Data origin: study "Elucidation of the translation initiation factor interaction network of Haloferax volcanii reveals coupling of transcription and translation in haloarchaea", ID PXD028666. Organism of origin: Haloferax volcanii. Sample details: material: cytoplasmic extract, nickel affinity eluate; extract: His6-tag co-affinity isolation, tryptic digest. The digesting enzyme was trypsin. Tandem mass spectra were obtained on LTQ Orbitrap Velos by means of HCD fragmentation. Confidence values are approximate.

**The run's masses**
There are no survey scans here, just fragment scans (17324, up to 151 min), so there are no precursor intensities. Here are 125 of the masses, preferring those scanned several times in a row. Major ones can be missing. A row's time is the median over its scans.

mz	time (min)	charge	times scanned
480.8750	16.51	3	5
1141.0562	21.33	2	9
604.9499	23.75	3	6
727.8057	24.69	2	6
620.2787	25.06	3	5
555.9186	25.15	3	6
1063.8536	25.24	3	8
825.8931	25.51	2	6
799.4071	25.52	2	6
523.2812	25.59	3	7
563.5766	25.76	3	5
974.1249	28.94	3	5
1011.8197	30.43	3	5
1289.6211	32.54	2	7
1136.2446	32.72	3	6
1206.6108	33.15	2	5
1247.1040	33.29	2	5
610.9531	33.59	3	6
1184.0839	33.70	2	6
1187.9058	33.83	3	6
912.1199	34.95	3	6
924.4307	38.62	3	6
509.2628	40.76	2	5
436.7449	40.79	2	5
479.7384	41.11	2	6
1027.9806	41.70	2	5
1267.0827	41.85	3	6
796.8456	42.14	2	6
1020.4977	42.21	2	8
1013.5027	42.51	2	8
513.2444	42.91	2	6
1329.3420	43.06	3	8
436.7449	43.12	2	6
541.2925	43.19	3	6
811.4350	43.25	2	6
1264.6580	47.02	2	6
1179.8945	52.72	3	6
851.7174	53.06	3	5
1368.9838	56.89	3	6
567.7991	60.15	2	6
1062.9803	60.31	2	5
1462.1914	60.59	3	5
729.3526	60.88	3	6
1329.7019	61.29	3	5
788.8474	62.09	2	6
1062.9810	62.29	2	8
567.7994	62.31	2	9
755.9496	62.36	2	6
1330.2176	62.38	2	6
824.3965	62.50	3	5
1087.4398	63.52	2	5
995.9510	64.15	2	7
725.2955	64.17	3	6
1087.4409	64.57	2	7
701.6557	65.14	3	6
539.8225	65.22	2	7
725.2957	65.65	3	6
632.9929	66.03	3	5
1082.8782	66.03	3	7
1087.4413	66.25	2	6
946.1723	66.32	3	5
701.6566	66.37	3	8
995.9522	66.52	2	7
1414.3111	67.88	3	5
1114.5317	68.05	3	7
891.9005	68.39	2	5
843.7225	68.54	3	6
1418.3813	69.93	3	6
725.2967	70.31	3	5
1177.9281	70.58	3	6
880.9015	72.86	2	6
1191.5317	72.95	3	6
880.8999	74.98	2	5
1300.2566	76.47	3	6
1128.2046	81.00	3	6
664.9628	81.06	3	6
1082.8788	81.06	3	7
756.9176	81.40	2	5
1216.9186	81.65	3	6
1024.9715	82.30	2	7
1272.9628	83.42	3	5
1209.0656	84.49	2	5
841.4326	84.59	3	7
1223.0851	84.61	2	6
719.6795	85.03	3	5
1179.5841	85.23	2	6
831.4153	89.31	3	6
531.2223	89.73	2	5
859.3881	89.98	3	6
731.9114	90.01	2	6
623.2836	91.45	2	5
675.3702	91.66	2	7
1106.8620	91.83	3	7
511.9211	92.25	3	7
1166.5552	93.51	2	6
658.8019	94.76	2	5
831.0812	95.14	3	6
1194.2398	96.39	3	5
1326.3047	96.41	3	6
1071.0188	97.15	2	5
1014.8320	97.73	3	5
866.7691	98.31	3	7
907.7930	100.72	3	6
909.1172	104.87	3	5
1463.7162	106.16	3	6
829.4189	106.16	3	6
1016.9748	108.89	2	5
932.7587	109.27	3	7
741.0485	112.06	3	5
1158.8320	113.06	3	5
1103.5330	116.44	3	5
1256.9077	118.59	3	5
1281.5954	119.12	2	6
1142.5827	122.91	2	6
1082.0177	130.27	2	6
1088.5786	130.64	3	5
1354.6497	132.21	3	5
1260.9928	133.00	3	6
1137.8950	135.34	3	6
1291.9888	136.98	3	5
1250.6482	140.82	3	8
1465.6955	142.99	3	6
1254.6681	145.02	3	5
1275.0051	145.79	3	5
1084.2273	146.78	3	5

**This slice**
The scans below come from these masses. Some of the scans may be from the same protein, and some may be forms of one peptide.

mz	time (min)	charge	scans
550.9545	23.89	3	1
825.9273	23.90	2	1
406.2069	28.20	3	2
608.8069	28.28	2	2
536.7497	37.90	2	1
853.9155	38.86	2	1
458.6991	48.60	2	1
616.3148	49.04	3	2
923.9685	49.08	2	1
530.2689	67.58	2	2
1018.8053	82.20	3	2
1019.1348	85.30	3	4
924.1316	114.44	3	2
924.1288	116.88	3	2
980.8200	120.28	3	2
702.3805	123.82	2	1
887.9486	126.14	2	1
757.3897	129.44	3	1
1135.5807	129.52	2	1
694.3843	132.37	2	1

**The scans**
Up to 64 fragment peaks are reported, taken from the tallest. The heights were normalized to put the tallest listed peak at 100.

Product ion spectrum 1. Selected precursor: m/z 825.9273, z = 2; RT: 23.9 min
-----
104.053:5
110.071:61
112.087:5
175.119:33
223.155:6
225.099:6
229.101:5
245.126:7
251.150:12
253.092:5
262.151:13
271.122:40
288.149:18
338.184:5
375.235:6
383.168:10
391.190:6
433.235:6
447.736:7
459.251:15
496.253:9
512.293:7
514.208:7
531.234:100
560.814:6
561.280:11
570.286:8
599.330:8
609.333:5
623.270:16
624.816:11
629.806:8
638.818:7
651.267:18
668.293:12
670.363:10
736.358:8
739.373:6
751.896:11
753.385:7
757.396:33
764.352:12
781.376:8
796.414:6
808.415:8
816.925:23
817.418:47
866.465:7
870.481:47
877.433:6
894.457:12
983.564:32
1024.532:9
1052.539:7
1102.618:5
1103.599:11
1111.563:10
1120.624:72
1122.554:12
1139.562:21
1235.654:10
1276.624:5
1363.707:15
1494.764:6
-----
Putative peptide: MRQDHLISASHLSR, 99%
From: Aspartate carbamoyltransferase (pyrB, A0A558G866)
Annotation: 175.119 is y1 +R, 262.151 is y2 +S, 375.235 is y3 +L, 512.293 is y4 +H, 599.330 is y5 +S, 670.363 is y6 +A, 757.396 is y7 +S, 870.481 is y8 +I, 983.564 is y9 +L, 1120.624 is y10 +H, 560.814 is y10++, 1235.654 is y11 +D, 1363.707 is y12 +Q, 288.149 is b2 +MR, 531.234 is b4 +QD, 668.293 is b5 +H, 781.376 is b6 +L, 894.457 is b7 +I, 447.736 is b7++, 1052.539 is b9 +SA, 1139.562 is b10 +S, 570.286 is b10++, 1276.624 is b11 +H, 638.818 is b11++, 245.126 is y2-NH3, 1102.618 is y10-H2O, 1103.599 is y10-NH3, 751.896 is y13-NH3++, 271.122 is b2-NH3, 514.208 is b4-NH3, 651.267 is b5-NH3, 764.352 is b6-NH3, 877.433 is b7-NH3, 561.280 is b10-H2O++, 629.806 is b11-H2O++, 753.385 is a6, 866.465 is a7, 1024.532 is a9, 1111.563 is a10, 816.925 is prec-H2O++, 817.418 is prec-NH3++, 223.155 is internal HL-CO, 225.099 is internal SH, 251.150 is internal HL, 253.092 is internal DH, 338.184 is internal SHL, 383.168 is internal SASH, 104.053 is immonium M, 110.071 is immonium H, 112.087 is immonium R-NH3

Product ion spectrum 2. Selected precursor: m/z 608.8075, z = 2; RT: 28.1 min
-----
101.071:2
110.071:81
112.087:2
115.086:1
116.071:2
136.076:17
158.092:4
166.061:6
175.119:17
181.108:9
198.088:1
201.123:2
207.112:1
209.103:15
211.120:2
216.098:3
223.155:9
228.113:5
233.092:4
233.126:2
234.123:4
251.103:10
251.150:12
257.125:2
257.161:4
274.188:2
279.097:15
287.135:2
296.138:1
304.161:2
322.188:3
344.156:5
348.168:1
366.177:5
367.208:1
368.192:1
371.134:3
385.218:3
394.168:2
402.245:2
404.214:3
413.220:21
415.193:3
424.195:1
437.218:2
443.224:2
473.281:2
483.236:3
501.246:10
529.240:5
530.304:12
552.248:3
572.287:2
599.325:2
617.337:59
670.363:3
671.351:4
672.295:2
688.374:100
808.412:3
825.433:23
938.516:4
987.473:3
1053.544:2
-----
Putative peptide: YDLHASGAQVR, 99%
From: Aspartate carbamoyltransferase (pyrB, A0A558G866)
Annotation: 175.119 is y1 +R, 274.188 is y2 +V, 402.245 is y3 +Q, 473.281 is y4 +A, 530.304 is y5 +G, 617.337 is y6 +S, 688.374 is y7 +A, 825.433 is y8 +H, 413.220 is y8++, 938.516 is y9 +L, 1053.544 is y10 +D, 279.097 is b2 +YD, 529.240 is b4 +LH, 344.156 is b6++ +AS, 158.092 is y1-NH3, 257.161 is y2-NH3, 385.218 is y3-NH3, 599.325 is y6-H2O, 670.363 is y7-H2O, 671.351 is y7-NH3, 808.412 is y8-NH3, 404.214 is y8-H2O++, 251.103 is a2, 501.246 is a4, 181.108 is internal HA-CO, 198.088 is internal ASG-H2O, 209.103 is internal HA, 216.098 is internal ASG, 223.155 is internal LH-CO, 251.150 is internal LH, 257.125 is internal GAQ, 287.135 is internal ASGA, 296.138 is internal HAS, 322.188 is internal LHA, 366.177 is internal DLH, 437.218 is internal DLHA, 101.071 is immonium Q, 110.071 is immonium H, 112.087 is immonium R-NH3, 136.076 is immonium Y

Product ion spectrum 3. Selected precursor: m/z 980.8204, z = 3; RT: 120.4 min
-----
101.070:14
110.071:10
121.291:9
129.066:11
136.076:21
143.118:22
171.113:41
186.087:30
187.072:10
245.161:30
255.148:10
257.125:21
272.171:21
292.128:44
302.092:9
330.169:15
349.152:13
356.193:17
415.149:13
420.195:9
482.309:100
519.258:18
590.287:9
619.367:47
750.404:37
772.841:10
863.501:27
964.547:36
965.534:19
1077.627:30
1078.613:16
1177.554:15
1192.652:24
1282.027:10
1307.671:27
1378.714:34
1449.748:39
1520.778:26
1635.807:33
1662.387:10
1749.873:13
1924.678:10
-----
Putative peptide: VAGQYQIDSETLDAAADDLTIMHPLPR, 99%
From: Aspartate carbamoyltransferase (pyrB, A0A558G866)
Annotation: 272.171 is y2 +PR, 482.309 is y4 +PL, 619.367 is y5 +H, 750.404 is y6 +M, 863.501 is y7 +I, 964.547 is y8 +T, 1077.627 is y9 +L, 1192.652 is y10 +D, 1307.671 is y11 +D, 1378.714 is y12 +A, 1449.748 is y13 +A, 1520.778 is y14 +A, 1635.807 is y15 +D, 171.113 is b2 +VA, 356.193 is b4 +GQ, 519.258 is b5 +Y, 255.148 is y2-NH3, 143.118 is a2, 129.066 is internal AG, 186.087 is internal GQ, 187.072 is internal DA, 257.125 is internal AGQ, 292.128 is internal QY, 349.152 is internal GQY, 101.070 is immonium Q, 110.071 is immonium H, 136.076 is immonium Y

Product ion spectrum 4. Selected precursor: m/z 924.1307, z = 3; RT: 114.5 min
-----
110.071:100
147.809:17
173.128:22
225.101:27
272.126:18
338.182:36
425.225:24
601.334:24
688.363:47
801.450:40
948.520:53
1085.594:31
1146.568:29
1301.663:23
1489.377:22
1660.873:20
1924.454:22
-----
Putative peptide: TVHSLAEALTNFDASQHFISPESLR, 90%
From: Aspartate carbamoyltransferase (pyrB, A0A558G866)
Annotation: 601.334 is y5, 688.363 is y6 +S, 801.450 is y7 +I, 948.520 is y8 +F, 1085.594 is y9 +H, 338.182 is b3 +TVH, 173.128 is a2, 225.101 is internal HS, 272.126 is internal AEA, 110.071 is immonium H

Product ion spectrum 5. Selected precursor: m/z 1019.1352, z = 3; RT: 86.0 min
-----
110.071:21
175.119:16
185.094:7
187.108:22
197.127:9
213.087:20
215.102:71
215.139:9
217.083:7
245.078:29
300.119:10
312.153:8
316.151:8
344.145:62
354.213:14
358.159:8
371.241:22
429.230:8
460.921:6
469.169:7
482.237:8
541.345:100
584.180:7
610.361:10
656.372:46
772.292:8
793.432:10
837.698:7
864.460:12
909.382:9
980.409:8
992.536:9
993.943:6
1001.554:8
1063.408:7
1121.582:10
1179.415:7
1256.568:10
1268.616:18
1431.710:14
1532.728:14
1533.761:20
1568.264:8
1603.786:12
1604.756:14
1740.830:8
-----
Putative peptide: VDEISPDIDDTDHATYFEQAHN[Deamidated]GIPVR, 99%
From: Aspartate carbamoyltransferase (pyrB, A0A558G866)
Annotation: 175.119 is y1 +R, 371.241 is y3 +PV, 541.345 is y5 +GI, 656.372 is y6 +N[Deamidated], 793.432 is y7 +H, 864.460 is y8 +A, 992.536 is y9 +Q, 1121.582 is y10 +E, 1268.616 is y11 +F, 1431.710 is y12 +Y, 1532.728 is y13 +T, 1603.786 is y14 +A, 1740.830 is y15 +H, 1256.568 is y22++, 215.102 is b2 +VD, 344.145 is b3 +E, 354.213 is y3-NH3, 187.108 is a2, 316.151 is a3, 197.127 is internal PV, 213.087 is internal PD, 217.083 is internal DT, 245.078 is internal DE, 300.119 is internal SPD, 358.159 is internal DEI, 469.169 is internal DTDH, 110.071 is immonium H

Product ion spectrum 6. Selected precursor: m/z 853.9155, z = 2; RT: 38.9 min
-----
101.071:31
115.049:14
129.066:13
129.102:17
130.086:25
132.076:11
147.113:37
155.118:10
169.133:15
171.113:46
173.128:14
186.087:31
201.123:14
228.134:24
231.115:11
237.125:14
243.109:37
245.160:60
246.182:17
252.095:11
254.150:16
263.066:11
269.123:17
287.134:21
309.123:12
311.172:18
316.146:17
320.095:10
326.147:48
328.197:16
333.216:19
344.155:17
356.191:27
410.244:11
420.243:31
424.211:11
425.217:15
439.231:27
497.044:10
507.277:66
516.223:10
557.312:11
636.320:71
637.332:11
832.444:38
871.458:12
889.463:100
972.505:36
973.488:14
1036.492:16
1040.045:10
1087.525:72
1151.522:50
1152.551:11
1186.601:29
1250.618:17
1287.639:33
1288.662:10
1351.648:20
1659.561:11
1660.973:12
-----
Putative peptide: LGGQTVDM[Oxidation]GPVESSSVK, 99%
From: Aspartate carbamoyltransferase (pyrB, A0A558G866)
Annotation: 147.113 is y1 +K, 246.182 is y2 +V, 333.216 is y3 +S, 420.243 is y4 +S, 507.277 is y5 +S, 636.320 is y6 +E, 832.444 is y8 +PV, 889.463 is y9 +G, 1036.492 is y10 +M[Oxidation], 1151.522 is y11 +D, 1250.618 is y12 +V, 1351.648 is y13 +T, 171.113 is b2 +LG, 228.134 is b3 +G, 356.191 is b4 +Q, 129.102 is y1-H2O, 130.086 is y1-NH3, 871.458 is y9-H2O, 972.505 is y10-CH4SO, 1087.525 is y11-CH4SO, 1186.601 is y12-CH4SO, 1287.639 is y13-CH4SO, 439.231 is b5-H2O, 328.197 is a4, 115.049 is internal GG, 173.128 is internal TV-CO, 186.087 is internal GQ, 201.123 is internal TV, 243.109 is internal GGQ, 254.150 is internal GPV, 269.123 is internal GQT-H2O, 287.134 is internal GQT, 344.155 is internal GGQT, 101.071 is immonium Q

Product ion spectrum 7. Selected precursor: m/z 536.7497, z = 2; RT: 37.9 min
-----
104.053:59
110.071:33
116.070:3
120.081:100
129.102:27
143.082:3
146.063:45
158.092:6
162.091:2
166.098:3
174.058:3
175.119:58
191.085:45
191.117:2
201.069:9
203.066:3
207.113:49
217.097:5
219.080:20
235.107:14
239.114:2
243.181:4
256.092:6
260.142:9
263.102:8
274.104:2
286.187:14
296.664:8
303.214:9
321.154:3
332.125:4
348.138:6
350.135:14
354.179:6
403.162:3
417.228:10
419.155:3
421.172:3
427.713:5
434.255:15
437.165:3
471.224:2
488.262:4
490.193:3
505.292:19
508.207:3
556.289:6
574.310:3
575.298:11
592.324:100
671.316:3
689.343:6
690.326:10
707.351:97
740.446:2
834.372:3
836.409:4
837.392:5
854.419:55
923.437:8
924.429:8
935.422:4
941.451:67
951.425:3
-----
Putative peptide: MSFDSAMKR, 99%
From: Aspartate carbamoyltransferase (pyrB, A0A558G866)
Annotation: 175.119 is y1 +R, 303.214 is y2 +K, 434.255 is y3 +M, 505.292 is y4 +A, 592.324 is y5 +S, 296.664 is y5++, 707.351 is y6 +D, 354.179 is y6++, 854.419 is y7 +F, 427.713 is y7++, 941.451 is y8 +S, 471.224 is y8++, 219.080 is b2 +MS, 158.092 is y1-NH3, 286.187 is y2-NH3, 417.228 is y3-NH3, 488.262 is y4-NH3, 574.310 is y5-H2O, 575.298 is y5-NH3, 689.343 is y6-H2O, 690.326 is y6-NH3, 836.409 is y7-H2O, 837.392 is y7-NH3, 923.437 is y8-H2O, 924.429 is y8-NH3, 201.069 is b2-H2O, 348.138 is b3-H2O, 191.085 is a2, 203.066 is internal DS, 207.113 is internal SF-CO, 217.097 is internal SF-H2O, 235.107 is internal SF, 256.092 is internal DSA-H2O, 260.142 is internal MK, 263.102 is internal FD, 274.104 is internal DSA, 332.125 is internal SFD-H2O, 350.135 is internal SFD, 421.172 is internal FDSA, 437.165 is internal SFDS, 104.053 is immonium M, 120.081 is immonium F

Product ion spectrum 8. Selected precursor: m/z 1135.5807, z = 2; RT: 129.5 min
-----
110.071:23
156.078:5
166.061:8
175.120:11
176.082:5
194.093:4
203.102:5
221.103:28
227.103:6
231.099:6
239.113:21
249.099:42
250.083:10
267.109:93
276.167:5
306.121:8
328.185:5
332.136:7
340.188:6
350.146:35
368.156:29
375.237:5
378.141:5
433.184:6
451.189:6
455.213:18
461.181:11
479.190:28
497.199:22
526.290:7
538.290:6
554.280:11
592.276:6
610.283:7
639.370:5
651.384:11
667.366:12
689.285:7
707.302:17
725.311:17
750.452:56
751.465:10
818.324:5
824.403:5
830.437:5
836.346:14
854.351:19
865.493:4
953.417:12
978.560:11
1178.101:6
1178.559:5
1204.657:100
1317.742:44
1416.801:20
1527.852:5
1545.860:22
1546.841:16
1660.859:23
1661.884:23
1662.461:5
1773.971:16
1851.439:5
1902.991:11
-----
Putative peptide: EHTELDEVLPELDVLYVTR, 99%
From: Aspartate carbamoyltransferase (pyrB, A0A558G866)
Annotation: 175.120 is y1 +R, 276.167 is y2 +T, 375.237 is y3 +V, 538.290 is y4 +Y, 651.384 is y5 +L, 750.452 is y6 +V, 978.560 is y8 +LD, 1204.657 is y10 +PE, 1317.742 is y11 +L, 1416.801 is y12 +V, 1545.860 is y13 +E, 1660.859 is y14 +D, 1773.971 is y15 +L, 1902.991 is y16 +E, 267.109 is b2 +EH, 368.156 is b3 +T, 497.199 is b4 +E, 610.283 is b5 +L, 725.311 is b6 +D, 854.351 is b7 +E, 953.417 is b8 +V, 1527.852 is y13-H2O, 249.099 is b2-H2O, 350.146 is b3-H2O, 479.190 is b4-H2O, 592.276 is b5-H2O, 707.302 is b6-H2O, 836.346 is b7-H2O, 239.113 is a2, 203.102 is internal TE-CO, 227.103 is internal PE, 231.099 is internal TE, 328.185 is internal LDV, 340.188 is internal LPE, 455.213 is internal PELD, 554.280 is internal PELDV, 667.366 is internal PELDVL, 110.071 is immonium H

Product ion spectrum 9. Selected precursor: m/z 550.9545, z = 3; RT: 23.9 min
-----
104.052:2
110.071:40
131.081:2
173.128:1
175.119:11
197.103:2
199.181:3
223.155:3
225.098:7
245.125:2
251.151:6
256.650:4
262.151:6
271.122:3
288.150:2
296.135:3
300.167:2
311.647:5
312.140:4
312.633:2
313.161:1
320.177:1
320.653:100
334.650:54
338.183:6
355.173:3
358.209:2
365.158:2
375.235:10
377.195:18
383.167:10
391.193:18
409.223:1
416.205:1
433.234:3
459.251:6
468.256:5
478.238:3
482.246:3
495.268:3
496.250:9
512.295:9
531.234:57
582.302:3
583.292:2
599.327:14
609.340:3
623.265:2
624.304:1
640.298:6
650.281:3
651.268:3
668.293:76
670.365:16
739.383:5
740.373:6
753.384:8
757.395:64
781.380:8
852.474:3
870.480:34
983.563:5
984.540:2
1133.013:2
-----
Same neutral mass as scan 1, at another charge and at about the same time. The peaks in common include scan 1's y2, y3, y4, y5, y6, y7, y8 and y9.
Putative peptide: MRQDHLISASHLSR, 99%
From: Aspartate carbamoyltransferase (pyrB, A0A558G866)
Annotation: 175.119 is y1 +R, 262.151 is y2 +S, 375.235 is y3 +L, 512.295 is y4 +H, 256.650 is y4++, 599.327 is y5 +S, 300.167 is y5++, 670.365 is y6 +A, 757.395 is y7 +S, 870.480 is y8 +I, 983.563 is y9 +L, 288.150 is b2 +MR, 416.205 is b3 +Q, 531.234 is b4 +D, 668.293 is b5 +H, 334.650 is b5++, 781.380 is b6 +L, 391.193 is b6++, 245.125 is y2-NH3, 358.209 is y3-NH3, 495.268 is y4-NH3, 582.302 is y5-NH3, 739.383 is y7-H2O, 740.373 is y7-NH3, 852.474 is y8-H2O, 271.122 is b2-NH3, 650.281 is b5-H2O, 651.268 is b5-NH3, 482.246 is b8-H2O++, 640.298 is a5, 753.384 is a6, 197.103 is internal SH-CO, 223.155 is internal HL-CO, 225.098 is internal SH, 251.151 is internal HL, 296.135 is internal ASH, 338.183 is internal SHL, 383.167 is internal SASH, 104.052 is immonium M, 110.071 is immonium H

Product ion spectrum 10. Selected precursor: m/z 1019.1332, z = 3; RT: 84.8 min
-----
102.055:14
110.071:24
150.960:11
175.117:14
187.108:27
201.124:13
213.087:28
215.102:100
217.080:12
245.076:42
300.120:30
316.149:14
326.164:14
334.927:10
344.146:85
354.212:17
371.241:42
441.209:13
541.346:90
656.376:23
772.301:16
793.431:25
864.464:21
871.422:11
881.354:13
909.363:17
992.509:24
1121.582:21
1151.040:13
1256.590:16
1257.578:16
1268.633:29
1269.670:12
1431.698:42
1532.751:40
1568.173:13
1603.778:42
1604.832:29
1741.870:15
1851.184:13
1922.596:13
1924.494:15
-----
Same precursor as scan 5. Recurring here: scan 5's y7, y8, y10, y11, y12, y13, y14 and y22++.
Putative peptide: VDEISPDIDDTDHATYFEQAHN[Deamidated]GIPVR, 99%
From: Aspartate carbamoyltransferase (pyrB, A0A558G866)
Annotation: 175.117 is y1 +R, 371.241 is y3 +PV, 541.346 is y5 +GI, 656.376 is y6 +N[Deamidated], 793.431 is y7 +H, 864.464 is y8 +A, 992.509 is y9 +Q, 1121.582 is y10 +E, 1268.633 is y11 +F, 1431.698 is y12 +Y, 1532.751 is y13 +T, 1603.778 is y14 +A, 1256.590 is y22++, 215.102 is b2 +VD, 344.146 is b3 +E, 354.212 is y3-NH3, 187.108 is a2, 316.149 is a3, 201.124 is internal IS, 213.087 is internal PD, 217.080 is internal DT, 245.076 is internal DE, 300.120 is internal SPD, 102.055 is immonium E, 110.071 is immonium H

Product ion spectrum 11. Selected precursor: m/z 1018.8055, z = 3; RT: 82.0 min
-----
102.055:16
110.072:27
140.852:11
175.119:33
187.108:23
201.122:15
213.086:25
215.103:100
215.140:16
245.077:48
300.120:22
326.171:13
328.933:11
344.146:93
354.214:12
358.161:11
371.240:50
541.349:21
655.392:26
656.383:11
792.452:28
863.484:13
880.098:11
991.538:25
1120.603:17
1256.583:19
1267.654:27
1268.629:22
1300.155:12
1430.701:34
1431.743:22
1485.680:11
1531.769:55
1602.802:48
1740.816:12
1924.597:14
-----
Compared with scan 10, this peptide measures about 0.98 Da lighter. Shared peaks include that scan's b2, b3, y1, y3 and y5. Shifted by that mass: scan 10's y6 to 655.392, y7 to 792.452, y8 to 863.484, y9 to 991.538, y11 to 1267.654.
Putative peptide: VDEISPDIDDTDHATYFEQAHNGIPVR, 99%
From: Aspartate carbamoyltransferase (pyrB, A0A558G866)
Annotation: 175.119 is y1 +R, 371.240 is y3 +PV, 541.349 is y5 +GI, 655.392 is y6 +N, 792.452 is y7 +H, 863.484 is y8 +A, 991.538 is y9 +Q, 1267.654 is y11 +FE, 1430.701 is y12 +Y, 1531.769 is y13 +T, 1602.802 is y14 +A, 215.103 is b2 +VD, 344.146 is b3 +E, 354.214 is y3-NH3, 187.108 is a2, 201.122 is internal IS, 213.086 is internal PD, 245.077 is internal DE, 300.120 is internal SPD, 326.171 is internal PDI, 358.161 is internal DEI, 102.055 is immonium E, 110.072 is immonium H

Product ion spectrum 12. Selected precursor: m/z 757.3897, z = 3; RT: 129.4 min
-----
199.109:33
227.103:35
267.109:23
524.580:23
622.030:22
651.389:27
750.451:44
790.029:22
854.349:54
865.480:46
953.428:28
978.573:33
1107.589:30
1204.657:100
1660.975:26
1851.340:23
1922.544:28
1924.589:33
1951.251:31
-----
Same neutral mass as scan 8, at another charge and at about the same time. Recurring here: scan 8's b2, b7, b8, y5, y6, y8 and y10.
Putative peptide: EHTELDEVLPELDVLYVTR, 99%
From: Aspartate carbamoyltransferase (pyrB, A0A558G866)
Annotation: 651.389 is y5, 750.451 is y6 +V, 865.480 is y7 +D, 978.573 is y8 +L, 1107.589 is y9 +E, 1204.657 is y10 +P, 267.109 is b2 +EH, 854.349 is b7, 953.428 is b8 +V, 199.109 is internal PE-CO, 227.103 is internal PE

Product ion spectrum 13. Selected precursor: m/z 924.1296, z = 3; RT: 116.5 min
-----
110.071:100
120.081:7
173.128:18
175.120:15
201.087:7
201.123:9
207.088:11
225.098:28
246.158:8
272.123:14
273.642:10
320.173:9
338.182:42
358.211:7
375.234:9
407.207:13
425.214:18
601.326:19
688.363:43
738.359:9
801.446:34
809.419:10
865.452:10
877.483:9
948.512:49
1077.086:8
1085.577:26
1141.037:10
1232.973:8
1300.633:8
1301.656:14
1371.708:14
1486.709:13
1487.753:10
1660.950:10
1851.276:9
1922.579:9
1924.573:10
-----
Same precursor as scan 4, but 2 min later. Recurring here: scan 4's b3, y5, y6, y7, y8 and y9.
Putative peptide: TVHSLAEALTNFDASQHFISPESLR, 99%
From: Aspartate carbamoyltransferase (pyrB, A0A558G866)
Annotation: 175.120 is y1 +R, 375.234 is y3 +SL, 601.326 is y5 +PE, 688.363 is y6 +S, 801.446 is y7 +I, 948.512 is y8 +F, 1085.577 is y9 +H, 1371.708 is y12 +ASQ, 1486.709 is y13 +D, 201.123 is b2 +TV, 338.182 is b3 +H, 425.214 is b4 +S, 809.419 is b8, 358.211 is y3-NH3, 320.173 is b3-H2O, 407.207 is b4-H2O, 173.128 is a2, 201.087 is internal AE, 207.088 is internal HS-H2O, 225.098 is internal HS, 272.123 is internal AEA, 110.071 is immonium H, 120.081 is immonium F

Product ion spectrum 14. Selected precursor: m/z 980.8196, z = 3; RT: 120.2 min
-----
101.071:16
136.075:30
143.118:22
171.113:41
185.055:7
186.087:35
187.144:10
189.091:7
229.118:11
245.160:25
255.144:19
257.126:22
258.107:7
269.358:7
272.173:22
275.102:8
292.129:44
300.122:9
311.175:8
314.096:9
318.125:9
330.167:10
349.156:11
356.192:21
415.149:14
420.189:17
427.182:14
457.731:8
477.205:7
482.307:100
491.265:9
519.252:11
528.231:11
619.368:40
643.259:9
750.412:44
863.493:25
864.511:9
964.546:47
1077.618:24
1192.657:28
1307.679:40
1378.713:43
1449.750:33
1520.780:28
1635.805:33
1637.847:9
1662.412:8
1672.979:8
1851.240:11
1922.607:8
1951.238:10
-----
Same precursor as scan 3 and at about the same time. Recurring here: that scan's y8, y9, y10, y11, y12, y13, y14 and y15.
Putative peptide: VAGQYQIDSETLDAAADDLTIMHPLPR, 99%
From: Aspartate carbamoyltransferase (pyrB, A0A558G866)
Annotation: 272.173 is y2 +PR, 482.307 is y4 +PL, 619.368 is y5 +H, 750.412 is y6 +M, 863.493 is y7 +I, 964.546 is y8 +T, 1077.618 is y9 +L, 1192.657 is y10 +D, 1307.679 is y11 +D, 1378.713 is y12 +A, 1449.750 is y13 +A, 1520.780 is y14 +A, 1635.805 is y15 +D, 171.113 is b2 +VA, 356.192 is b4 +GQ, 519.252 is b5 +Y, 255.144 is y2-NH3, 143.118 is a2, 491.265 is a5, 186.087 is internal GQ, 229.118 is internal ID, 257.126 is internal AGQ, 258.107 is internal DAA, 292.129 is internal QY, 330.167 is internal TLD, 420.189 is internal QYQ, 101.071 is immonium Q, 136.075 is immonium Y

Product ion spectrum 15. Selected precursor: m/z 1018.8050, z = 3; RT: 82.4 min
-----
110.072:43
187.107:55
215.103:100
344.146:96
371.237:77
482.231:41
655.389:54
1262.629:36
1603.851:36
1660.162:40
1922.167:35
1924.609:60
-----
Same precursor as scan 11 and at about the same time. Recurring here: scan 11's b2, b3, y3 and y6.
Putative peptide: VDEISPDIDDTDHATYFEQAHNGIPVR, 60% / anything else, 40%
From: Aspartate carbamoyltransferase (pyrB, A0A558G866), if the peptide is right
Annotation: 371.237 is y3 +PVR, 655.389 is y6 +NGI, 215.103 is b2 +VD, 344.146 is b3 +E, 187.107 is a2, 110.072 is immonium H

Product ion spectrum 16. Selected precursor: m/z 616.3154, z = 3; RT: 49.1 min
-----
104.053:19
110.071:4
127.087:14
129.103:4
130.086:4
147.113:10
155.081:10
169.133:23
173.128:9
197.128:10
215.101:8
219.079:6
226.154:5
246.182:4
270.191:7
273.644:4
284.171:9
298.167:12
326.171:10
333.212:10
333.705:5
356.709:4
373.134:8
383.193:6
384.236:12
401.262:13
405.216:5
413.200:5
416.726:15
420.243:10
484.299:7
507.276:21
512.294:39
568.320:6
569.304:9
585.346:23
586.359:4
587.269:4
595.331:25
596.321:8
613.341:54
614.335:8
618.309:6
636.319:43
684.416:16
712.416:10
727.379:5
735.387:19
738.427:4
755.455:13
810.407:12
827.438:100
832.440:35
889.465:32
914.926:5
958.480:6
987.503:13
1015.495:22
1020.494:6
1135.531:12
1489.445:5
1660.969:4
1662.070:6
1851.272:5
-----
Compared with scan 6, the neutral mass is about 140.11 Da heavier. Shared peaks include scan 6's y1, y2, y3, y4, y5, y6, y8 and y9.
Putative peptide: RLGGQTVDMGPVESSSVK, 99%
From: Aspartate carbamoyltransferase (pyrB, A0A558G866)
Annotation: 147.113 is y1 +K, 246.182 is y2 +V, 333.212 is y3 +S, 420.243 is y4 +S, 507.276 is y5 +S, 636.319 is y6 +E, 735.387 is y7 +V, 832.440 is y8 +P, 416.726 is y8++, 889.465 is y9 +G, 1020.494 is y10 +M, 1135.531 is y11 +D, 270.191 is b2 +RL, 384.236 is b4 +GG, 512.294 is b5 +Q, 613.341 is b6 +T, 712.416 is b7 +V, 356.709 is b7++, 827.438 is b8 +D, 958.480 is b9 +M, 1015.495 is b10 +G, 129.103 is y1-H2O, 130.086 is y1-NH3, 618.309 is y6-H2O, 127.087 is b2-NH3++, 595.331 is b6-H2O, 596.321 is b6-NH3, 298.167 is b6-H2O++, 810.407 is b8-NH3, 405.216 is b8-H2O++, 484.299 is a5, 585.346 is a6, 684.416 is a7, 987.503 is a10, 155.081 is internal GP, 169.133 is internal PV-CO, 197.128 is internal PV, 215.101 is internal VD, 326.171 is internal PVE, 383.193 is internal GPVE, 413.200 is internal PVES, 587.269 is internal PVESSS, 104.053 is immonium M

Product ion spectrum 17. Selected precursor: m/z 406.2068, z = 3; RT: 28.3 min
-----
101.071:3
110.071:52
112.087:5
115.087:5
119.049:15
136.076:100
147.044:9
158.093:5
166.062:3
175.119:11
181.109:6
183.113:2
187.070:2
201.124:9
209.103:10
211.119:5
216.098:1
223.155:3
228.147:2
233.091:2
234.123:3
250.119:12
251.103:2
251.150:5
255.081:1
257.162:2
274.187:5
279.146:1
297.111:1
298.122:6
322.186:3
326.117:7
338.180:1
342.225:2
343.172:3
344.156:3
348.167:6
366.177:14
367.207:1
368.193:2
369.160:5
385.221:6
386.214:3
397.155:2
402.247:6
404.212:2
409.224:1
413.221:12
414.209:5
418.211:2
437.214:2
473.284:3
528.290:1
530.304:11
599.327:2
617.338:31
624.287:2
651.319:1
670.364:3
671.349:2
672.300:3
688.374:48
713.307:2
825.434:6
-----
Same neutral mass as scan 2, at another charge and at about the same time. Shared peaks include that scan's y2, y3, y4, y5, y6, y7, y8 and y8++.
Putative peptide: YDLHASGAQVR, 99%
From: Aspartate carbamoyltransferase (pyrB, A0A558G866)
Annotation: 175.119 is y1 +R, 274.187 is y2 +V, 402.247 is y3 +Q, 473.284 is y4 +A, 530.304 is y5 +G, 617.338 is y6 +S, 688.374 is y7 +A, 825.434 is y8 +H, 413.221 is y8++, 344.156 is b6++, 158.093 is y1-NH3, 257.162 is y2-NH3, 385.221 is y3-NH3, 599.327 is y6-H2O, 670.364 is y7-H2O, 671.349 is y7-NH3, 404.212 is y8-H2O++, 251.103 is a2, 181.109 is internal HA-CO, 209.103 is internal HA, 216.098 is internal ASG, 223.155 is internal LH-CO, 251.150 is internal LH, 322.186 is internal LHA, 366.177 is internal DLH, 437.214 is internal DLHA, 101.071 is immonium Q, 110.071 is immonium H, 112.087 is immonium R-NH3, 136.076 is immonium Y

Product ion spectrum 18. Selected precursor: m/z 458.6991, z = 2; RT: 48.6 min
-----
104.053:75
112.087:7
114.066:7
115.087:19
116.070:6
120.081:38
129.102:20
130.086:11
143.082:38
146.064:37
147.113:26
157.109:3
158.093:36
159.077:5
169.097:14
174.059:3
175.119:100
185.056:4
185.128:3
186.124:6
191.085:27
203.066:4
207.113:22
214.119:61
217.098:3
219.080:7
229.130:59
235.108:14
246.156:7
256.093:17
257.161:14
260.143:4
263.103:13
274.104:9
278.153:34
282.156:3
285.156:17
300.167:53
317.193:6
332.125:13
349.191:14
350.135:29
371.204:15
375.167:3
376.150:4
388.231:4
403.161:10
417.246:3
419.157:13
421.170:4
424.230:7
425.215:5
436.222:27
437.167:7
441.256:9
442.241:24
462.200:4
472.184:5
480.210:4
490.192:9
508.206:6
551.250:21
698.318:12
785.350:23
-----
Compared with scan 7, the neutral mass is about 156.10 Da lighter. Shared peaks include scan 7's b2. Shifted by that mass: that scan's y2 to 147.113 (y1 here), y3 to 278.153 (y2 here), y4 to 349.191 (y3 here), y5 to 436.222 (y4 here), y6 to 551.250 (y5 here).
Putative peptide: MSFDSAMK, 99%
From: Aspartate carbamoyltransferase (pyrB, A0A558G866)
Annotation: 147.113 is y1 +K, 278.153 is y2 +M, 349.191 is y3 +A, 436.222 is y4 +S, 551.250 is y5 +D, 698.318 is y6 +F, 785.350 is y7 +S, 219.080 is b2 +MS, 129.102 is y1-H2O, 130.086 is y1-NH3, 260.143 is y2-H2O, 191.085 is a2, 256.093 is internal DSA-H2O, 274.104 is internal DSA, 332.125 is internal SFD-H2O, 350.135 is internal SFD, 421.170 is internal FDSA, 437.167 is internal SFDS, 104.053 is immonium M, 120.081 is immonium F

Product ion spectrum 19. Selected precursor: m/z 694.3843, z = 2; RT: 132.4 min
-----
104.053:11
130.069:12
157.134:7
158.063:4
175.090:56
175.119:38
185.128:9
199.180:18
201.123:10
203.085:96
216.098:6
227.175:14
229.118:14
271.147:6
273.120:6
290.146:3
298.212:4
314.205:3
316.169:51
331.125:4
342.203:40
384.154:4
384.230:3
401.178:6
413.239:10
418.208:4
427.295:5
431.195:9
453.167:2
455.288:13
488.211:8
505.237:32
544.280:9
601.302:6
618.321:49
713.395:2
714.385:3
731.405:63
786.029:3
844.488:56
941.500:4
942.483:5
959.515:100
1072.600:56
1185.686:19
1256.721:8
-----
Putative peptide: MALLDILLSQDR, 99%
From: Aspartate carbamoyltransferase (pyrB, A0A558G866)
Annotation: 175.119 is y1 +R, 290.146 is y2 +D, 418.208 is y3 +Q, 505.237 is y4 +S, 618.321 is y5 +L, 731.405 is y6 +L, 844.488 is y7 +I, 959.515 is y8 +D, 1072.600 is y9 +L, 1185.686 is y10 +L, 1256.721 is y11 +A, 203.085 is b2 +MA, 316.169 is b3 +L, 544.280 is b5 +LD, 273.120 is y2-NH3, 401.178 is y3-NH3, 488.211 is y4-NH3, 713.395 is y6-H2O, 714.385 is y6-NH3, 941.500 is y8-H2O, 942.483 is y8-NH3, 175.090 is a2, 157.134 is internal AL-CO, 185.128 is internal AL, 199.180 is internal LL-CO, 201.123 is internal LS, 216.098 is internal SQ, 227.175 is internal LL, 229.118 is internal LD, 298.212 is internal ALL, 314.205 is internal LLS, 331.125 is internal SQD, 342.203 is internal LLD, 413.239 is internal ALLD, 427.295 is internal ILLS, 455.288 is internal LLDI, 104.053 is immonium M

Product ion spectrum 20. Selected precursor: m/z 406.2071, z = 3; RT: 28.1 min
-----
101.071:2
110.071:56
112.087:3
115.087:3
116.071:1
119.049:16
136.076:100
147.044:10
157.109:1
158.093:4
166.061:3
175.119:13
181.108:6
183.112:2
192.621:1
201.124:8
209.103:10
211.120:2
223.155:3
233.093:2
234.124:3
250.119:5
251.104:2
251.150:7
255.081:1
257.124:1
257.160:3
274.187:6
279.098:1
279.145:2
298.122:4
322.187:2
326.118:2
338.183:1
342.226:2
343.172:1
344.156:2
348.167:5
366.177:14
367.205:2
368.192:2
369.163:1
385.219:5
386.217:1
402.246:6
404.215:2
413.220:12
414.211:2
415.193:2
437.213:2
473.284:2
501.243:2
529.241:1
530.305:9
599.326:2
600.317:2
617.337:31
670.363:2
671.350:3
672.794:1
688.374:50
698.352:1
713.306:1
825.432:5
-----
The same precursor as scan 17 and at about the same time. Recurring here: scan 17's y2, y3, y4, y5, y6, y7, y8 and y8++.
Putative peptide: YDLHASGAQVR, 99%
From: Aspartate carbamoyltransferase (pyrB, A0A558G866)
Annotation: 175.119 is y1 +R, 274.187 is y2 +V, 402.246 is y3 +Q, 473.284 is y4 +A, 530.305 is y5 +G, 617.337 is y6 +S, 688.374 is y7 +A, 825.432 is y8 +H, 413.220 is y8++, 279.098 is b2 +YD, 529.241 is b4 +LH, 344.156 is b6++ +AS, 157.109 is y1-H2O, 158.093 is y1-NH3, 257.160 is y2-NH3, 385.219 is y3-NH3, 599.326 is y6-H2O, 670.363 is y7-H2O, 671.350 is y7-NH3, 404.215 is y8-H2O++, 251.104 is a2, 501.243 is a4, 181.108 is internal HA-CO, 209.103 is internal HA, 223.155 is internal LH-CO, 251.150 is internal LH, 257.124 is internal GAQ, 322.187 is internal LHA, 366.177 is internal DLH, 437.213 is internal DLHA, 101.071 is immonium Q, 110.071 is immonium H, 112.087 is immonium R-NH3, 136.076 is immonium Y

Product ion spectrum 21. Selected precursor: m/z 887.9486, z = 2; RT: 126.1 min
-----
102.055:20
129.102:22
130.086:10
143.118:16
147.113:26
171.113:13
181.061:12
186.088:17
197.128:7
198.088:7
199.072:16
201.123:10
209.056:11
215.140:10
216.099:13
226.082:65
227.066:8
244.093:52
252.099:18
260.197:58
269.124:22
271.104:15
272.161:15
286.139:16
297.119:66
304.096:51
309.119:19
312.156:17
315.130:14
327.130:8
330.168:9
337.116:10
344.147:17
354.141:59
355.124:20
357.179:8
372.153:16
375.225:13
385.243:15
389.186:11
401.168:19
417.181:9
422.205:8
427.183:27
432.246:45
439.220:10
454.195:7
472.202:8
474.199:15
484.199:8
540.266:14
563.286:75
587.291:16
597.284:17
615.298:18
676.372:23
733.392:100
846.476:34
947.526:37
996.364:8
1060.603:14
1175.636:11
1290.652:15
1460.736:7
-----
Putative peptide: ENAGLDDLTIGIMGDLK, 99%
From: Aspartate carbamoyltransferase (pyrB, A0A558G866)
Annotation: 147.113 is y1 +K, 260.197 is y2 +L, 375.225 is y3 +D, 432.246 is y4 +G, 563.286 is y5 +M, 676.372 is y6 +I, 733.392 is y7 +G, 846.476 is y8 +I, 947.526 is y9 +T, 1060.603 is y10 +L, 1175.636 is y11 +D, 1290.652 is y12 +D, 244.093 is b2 +EN, 315.130 is b3 +A, 372.153 is b4 +G, 129.102 is y1-H2O, 130.086 is y1-NH3, 226.082 is b2-H2O, 227.066 is b2-NH3, 297.119 is b3-H2O, 354.141 is b4-H2O, 355.124 is b4-NH3, 102.055 is a1, 216.099 is a2, 143.118 is internal GL-CO, 171.113 is internal GL, 186.088 is internal NA, 197.128 is internal LT-H2O, 215.140 is internal LT, 272.161 is internal TIG, 286.139 is internal GLD, 304.096 is internal MGD, 312.156 is internal DLT-H2O, 330.168 is internal DLT, 344.147 is internal LDD, 357.179 is internal AGLD, 385.243 is internal LTIG, 401.168 is internal GLDD, 417.181 is internal IMGD

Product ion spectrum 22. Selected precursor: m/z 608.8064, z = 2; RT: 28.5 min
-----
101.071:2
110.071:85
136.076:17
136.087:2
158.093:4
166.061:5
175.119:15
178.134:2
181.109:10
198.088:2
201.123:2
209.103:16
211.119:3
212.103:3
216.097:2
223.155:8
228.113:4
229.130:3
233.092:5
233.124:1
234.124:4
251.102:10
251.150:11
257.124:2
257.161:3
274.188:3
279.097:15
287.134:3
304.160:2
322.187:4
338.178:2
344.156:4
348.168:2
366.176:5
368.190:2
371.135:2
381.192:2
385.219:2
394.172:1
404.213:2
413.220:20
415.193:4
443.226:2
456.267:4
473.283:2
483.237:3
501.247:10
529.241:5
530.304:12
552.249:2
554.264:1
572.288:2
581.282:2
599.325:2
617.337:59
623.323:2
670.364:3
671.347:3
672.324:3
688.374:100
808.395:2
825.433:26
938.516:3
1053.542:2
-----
Same neutral mass as scan 17, in a different charge state and at about the same time. Shared peaks include scan 17's y1, y2, y4, y5, y6, y7, y8 and y8++.
Putative peptide: YDLHASGAQVR, 99%
From: Aspartate carbamoyltransferase (pyrB, A0A558G866)
Annotation: 175.119 is y1 +R, 274.188 is y2 +V, 473.283 is y4 +AQ, 530.304 is y5 +G, 617.337 is y6 +S, 688.374 is y7 +A, 825.433 is y8 +H, 413.220 is y8++, 938.516 is y9 +L, 1053.542 is y10 +D, 279.097 is b2 +YD, 529.241 is b4 +LH, 344.156 is b6++ +AS, 158.093 is y1-NH3, 257.161 is y2-NH3, 385.219 is y3-NH3, 599.325 is y6-H2O, 670.364 is y7-H2O, 671.347 is y7-NH3, 404.213 is y8-H2O++, 251.102 is a2, 501.247 is a4, 181.109 is internal HA-CO, 198.088 is internal ASG-H2O, 209.103 is internal HA, 216.097 is internal ASG, 223.155 is internal LH-CO, 251.150 is internal LH, 257.124 is internal GAQ, 287.134 is internal ASGA, 322.187 is internal LHA, 366.176 is internal DLH, 101.071 is immonium Q, 110.071 is immonium H, 136.076 is immonium Y

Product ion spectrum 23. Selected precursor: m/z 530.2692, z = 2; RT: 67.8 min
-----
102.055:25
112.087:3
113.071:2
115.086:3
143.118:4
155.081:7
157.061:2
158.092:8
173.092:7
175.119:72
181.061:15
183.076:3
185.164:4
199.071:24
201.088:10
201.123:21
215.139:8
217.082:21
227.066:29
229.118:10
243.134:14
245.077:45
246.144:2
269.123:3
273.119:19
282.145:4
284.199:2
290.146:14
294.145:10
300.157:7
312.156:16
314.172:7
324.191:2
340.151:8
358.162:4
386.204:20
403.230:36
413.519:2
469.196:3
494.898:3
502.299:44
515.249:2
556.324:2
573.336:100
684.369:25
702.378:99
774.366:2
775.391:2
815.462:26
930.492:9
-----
Putative peptide: EDIEAVLDR, 99%
From: Aspartate carbamoyltransferase (pyrB, A0A558G866)
Annotation: 175.119 is y1 +R, 290.146 is y2 +D, 403.230 is y3 +L, 502.299 is y4 +V, 573.336 is y5 +A, 702.378 is y6 +E, 815.462 is y7 +I, 930.492 is y8 +D, 245.077 is b2 +ED, 358.162 is b3 +I, 158.092 is y1-NH3, 273.119 is y2-NH3, 386.204 is y3-NH3, 684.369 is y6-H2O, 227.066 is b2-H2O, 340.151 is b3-H2O, 469.196 is b4-H2O, 102.055 is a1, 217.082 is a2, 173.092 is internal EA-CO, 183.076 is internal EA-H2O, 201.088 is internal EA, 201.123 is internal DI-CO, 215.139 is internal IE-CO, 229.118 is internal DI, 243.134 is internal IE, 282.145 is internal EAV-H2O, 284.199 is internal AVL, 300.157 is internal EAV, 314.172 is internal IEA, 112.087 is immonium R-NH3

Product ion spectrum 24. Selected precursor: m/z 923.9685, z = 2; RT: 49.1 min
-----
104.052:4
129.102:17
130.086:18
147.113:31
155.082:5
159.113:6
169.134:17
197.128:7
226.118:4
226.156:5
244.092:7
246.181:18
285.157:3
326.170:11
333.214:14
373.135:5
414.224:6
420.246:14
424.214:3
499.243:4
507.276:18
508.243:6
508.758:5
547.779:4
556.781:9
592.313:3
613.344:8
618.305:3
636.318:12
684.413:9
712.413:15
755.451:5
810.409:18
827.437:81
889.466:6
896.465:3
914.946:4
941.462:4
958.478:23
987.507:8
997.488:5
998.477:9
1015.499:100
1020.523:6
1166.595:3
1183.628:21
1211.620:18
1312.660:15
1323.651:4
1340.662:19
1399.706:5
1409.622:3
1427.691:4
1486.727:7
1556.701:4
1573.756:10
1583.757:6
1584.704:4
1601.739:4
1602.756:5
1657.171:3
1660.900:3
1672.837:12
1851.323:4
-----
The same neutral mass as scan 16, in a different charge state and at about the same time. Recurring here: that scan's b10, y1, y2, y3, y4, y5, y6 and y9.
Putative peptide: RLGGQTVDMGPVESSSVK, 99%
From: Aspartate carbamoyltransferase (pyrB, A0A558G866)
Annotation: 147.113 is y1 +K, 246.181 is y2 +V, 333.214 is y3 +S, 420.246 is y4 +S, 507.276 is y5 +S, 636.318 is y6 +E, 889.466 is y9 +GPV, 613.344 is b6, 712.413 is b7 +V, 827.437 is b8 +D, 958.478 is b9 +M, 1015.499 is b10 +G, 556.781 is b11++ +P, 1211.620 is b12 +V, 1340.662 is b13 +E, 1427.691 is b14 +S, 1601.739 is b16 +SS, 129.102 is y1-H2O, 130.086 is y1-NH3, 618.305 is y6-H2O, 1672.837 is y17-H2O, 810.409 is b8-NH3, 941.462 is b9-NH3, 997.488 is b10-H2O, 998.477 is b10-NH3, 499.243 is b10-H2O++, 547.779 is b11-H2O++, 1323.651 is b13-NH3, 1583.757 is b16-H2O, 684.413 is a7, 987.507 is a10, 1183.628 is a12, 1312.660 is a13, 1399.706 is a14, 1573.756 is a16, 155.082 is internal GP, 169.134 is internal PV-CO, 197.128 is internal PV, 326.170 is internal PVE, 104.052 is immonium M

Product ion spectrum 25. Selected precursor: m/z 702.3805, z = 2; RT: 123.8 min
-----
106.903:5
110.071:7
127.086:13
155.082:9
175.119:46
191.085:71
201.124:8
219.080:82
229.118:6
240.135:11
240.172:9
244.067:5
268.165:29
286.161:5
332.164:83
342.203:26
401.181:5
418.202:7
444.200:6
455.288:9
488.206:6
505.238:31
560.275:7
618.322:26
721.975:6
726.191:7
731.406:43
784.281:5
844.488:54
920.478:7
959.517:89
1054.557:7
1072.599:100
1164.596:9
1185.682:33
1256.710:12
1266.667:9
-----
Compared with scan 19, the neutral mass is about 15.99 Da heavier. Shared peaks include that scan's y4, y5, y6, y7, y8, y9, y10 and y11. Moved by the same mass: that scan's b2 to 219.080, b3 to 332.164, b5 to 560.275.
Putative peptide: M[Oxidation]ALLDILLSQDR, 99%
From: Aspartate carbamoyltransferase (pyrB, A0A558G866)
Annotation: 175.119 is y1 +R, 418.202 is y3 +QD, 505.238 is y4 +S, 618.322 is y5 +L, 731.406 is y6 +L, 844.488 is y7 +I, 959.517 is y8 +D, 1072.599 is y9 +L, 1185.682 is y10 +L, 1256.710 is y11 +A, 219.080 is b2 +M[Oxidation]A, 332.164 is b3 +L, 560.275 is b5 +LD, 401.181 is y3-NH3, 488.206 is y4-NH3, 155.082 is b2-CH4SO, 268.165 is b3-CH4SO, 191.085 is a2, 201.124 is internal LS, 229.118 is internal LD, 342.203 is internal LLD, 455.288 is internal LLDI

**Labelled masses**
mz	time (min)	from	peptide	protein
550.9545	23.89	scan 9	MRQDHLISASHLSR	pyrB
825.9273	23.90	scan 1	MRQDHLISASHLSR	pyrB
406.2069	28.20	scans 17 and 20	YDLHASGAQVR	pyrB
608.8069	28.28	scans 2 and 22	YDLHASGAQVR	pyrB
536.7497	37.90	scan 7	MSFDSAMKR	pyrB
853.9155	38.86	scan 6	LGGQTVDM[Oxidation]GPVESSSVK	pyrB
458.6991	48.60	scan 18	MSFDSAMK	pyrB
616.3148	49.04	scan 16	RLGGQTVDMGPVESSSVK	pyrB
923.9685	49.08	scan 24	RLGGQTVDMGPVESSSVK	pyrB
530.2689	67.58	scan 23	EDIEAVLDR	pyrB
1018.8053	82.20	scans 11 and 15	VDEISPDIDDTDHATYFEQAHNGIPVR	pyrB
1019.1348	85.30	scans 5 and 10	VDEISPDIDDTDHATYFEQAHN[Deamidated]GIPVR	pyrB
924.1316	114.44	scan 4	TVHSLAEALTNFDASQHFISPESLR	pyrB
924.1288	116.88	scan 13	TVHSLAEALTNFDASQHFISPESLR	pyrB
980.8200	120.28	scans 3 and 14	VAGQYQIDSETLDAAADDLTIMHPLPR	pyrB
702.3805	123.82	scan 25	M[Oxidation]ALLDILLSQDR	pyrB
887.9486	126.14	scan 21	ENAGLDDLTIGIMGDLK	pyrB
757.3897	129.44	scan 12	EHTELDEVLPELDVLYVTR	pyrB
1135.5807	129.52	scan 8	EHTELDEVLPELDVLYVTR	pyrB
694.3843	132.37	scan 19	MALLDILLSQDR	pyrB

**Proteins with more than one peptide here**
- Scans 1, 2, 3, 4, 5, 6, 7, 8, 9, 10, 11, 12, 13, 14, 16, 17, 18, 19, 20, 21, 22, 23, 24 and 25: 13 peptides of Aspartate carbamoyltransferase (pyrB, A0A558G866). These scans cover residues 1-23, 56-81, 144-160, 164-188, 195-224 and 239-304 of its 304 residues. Scan 15 may belong here too.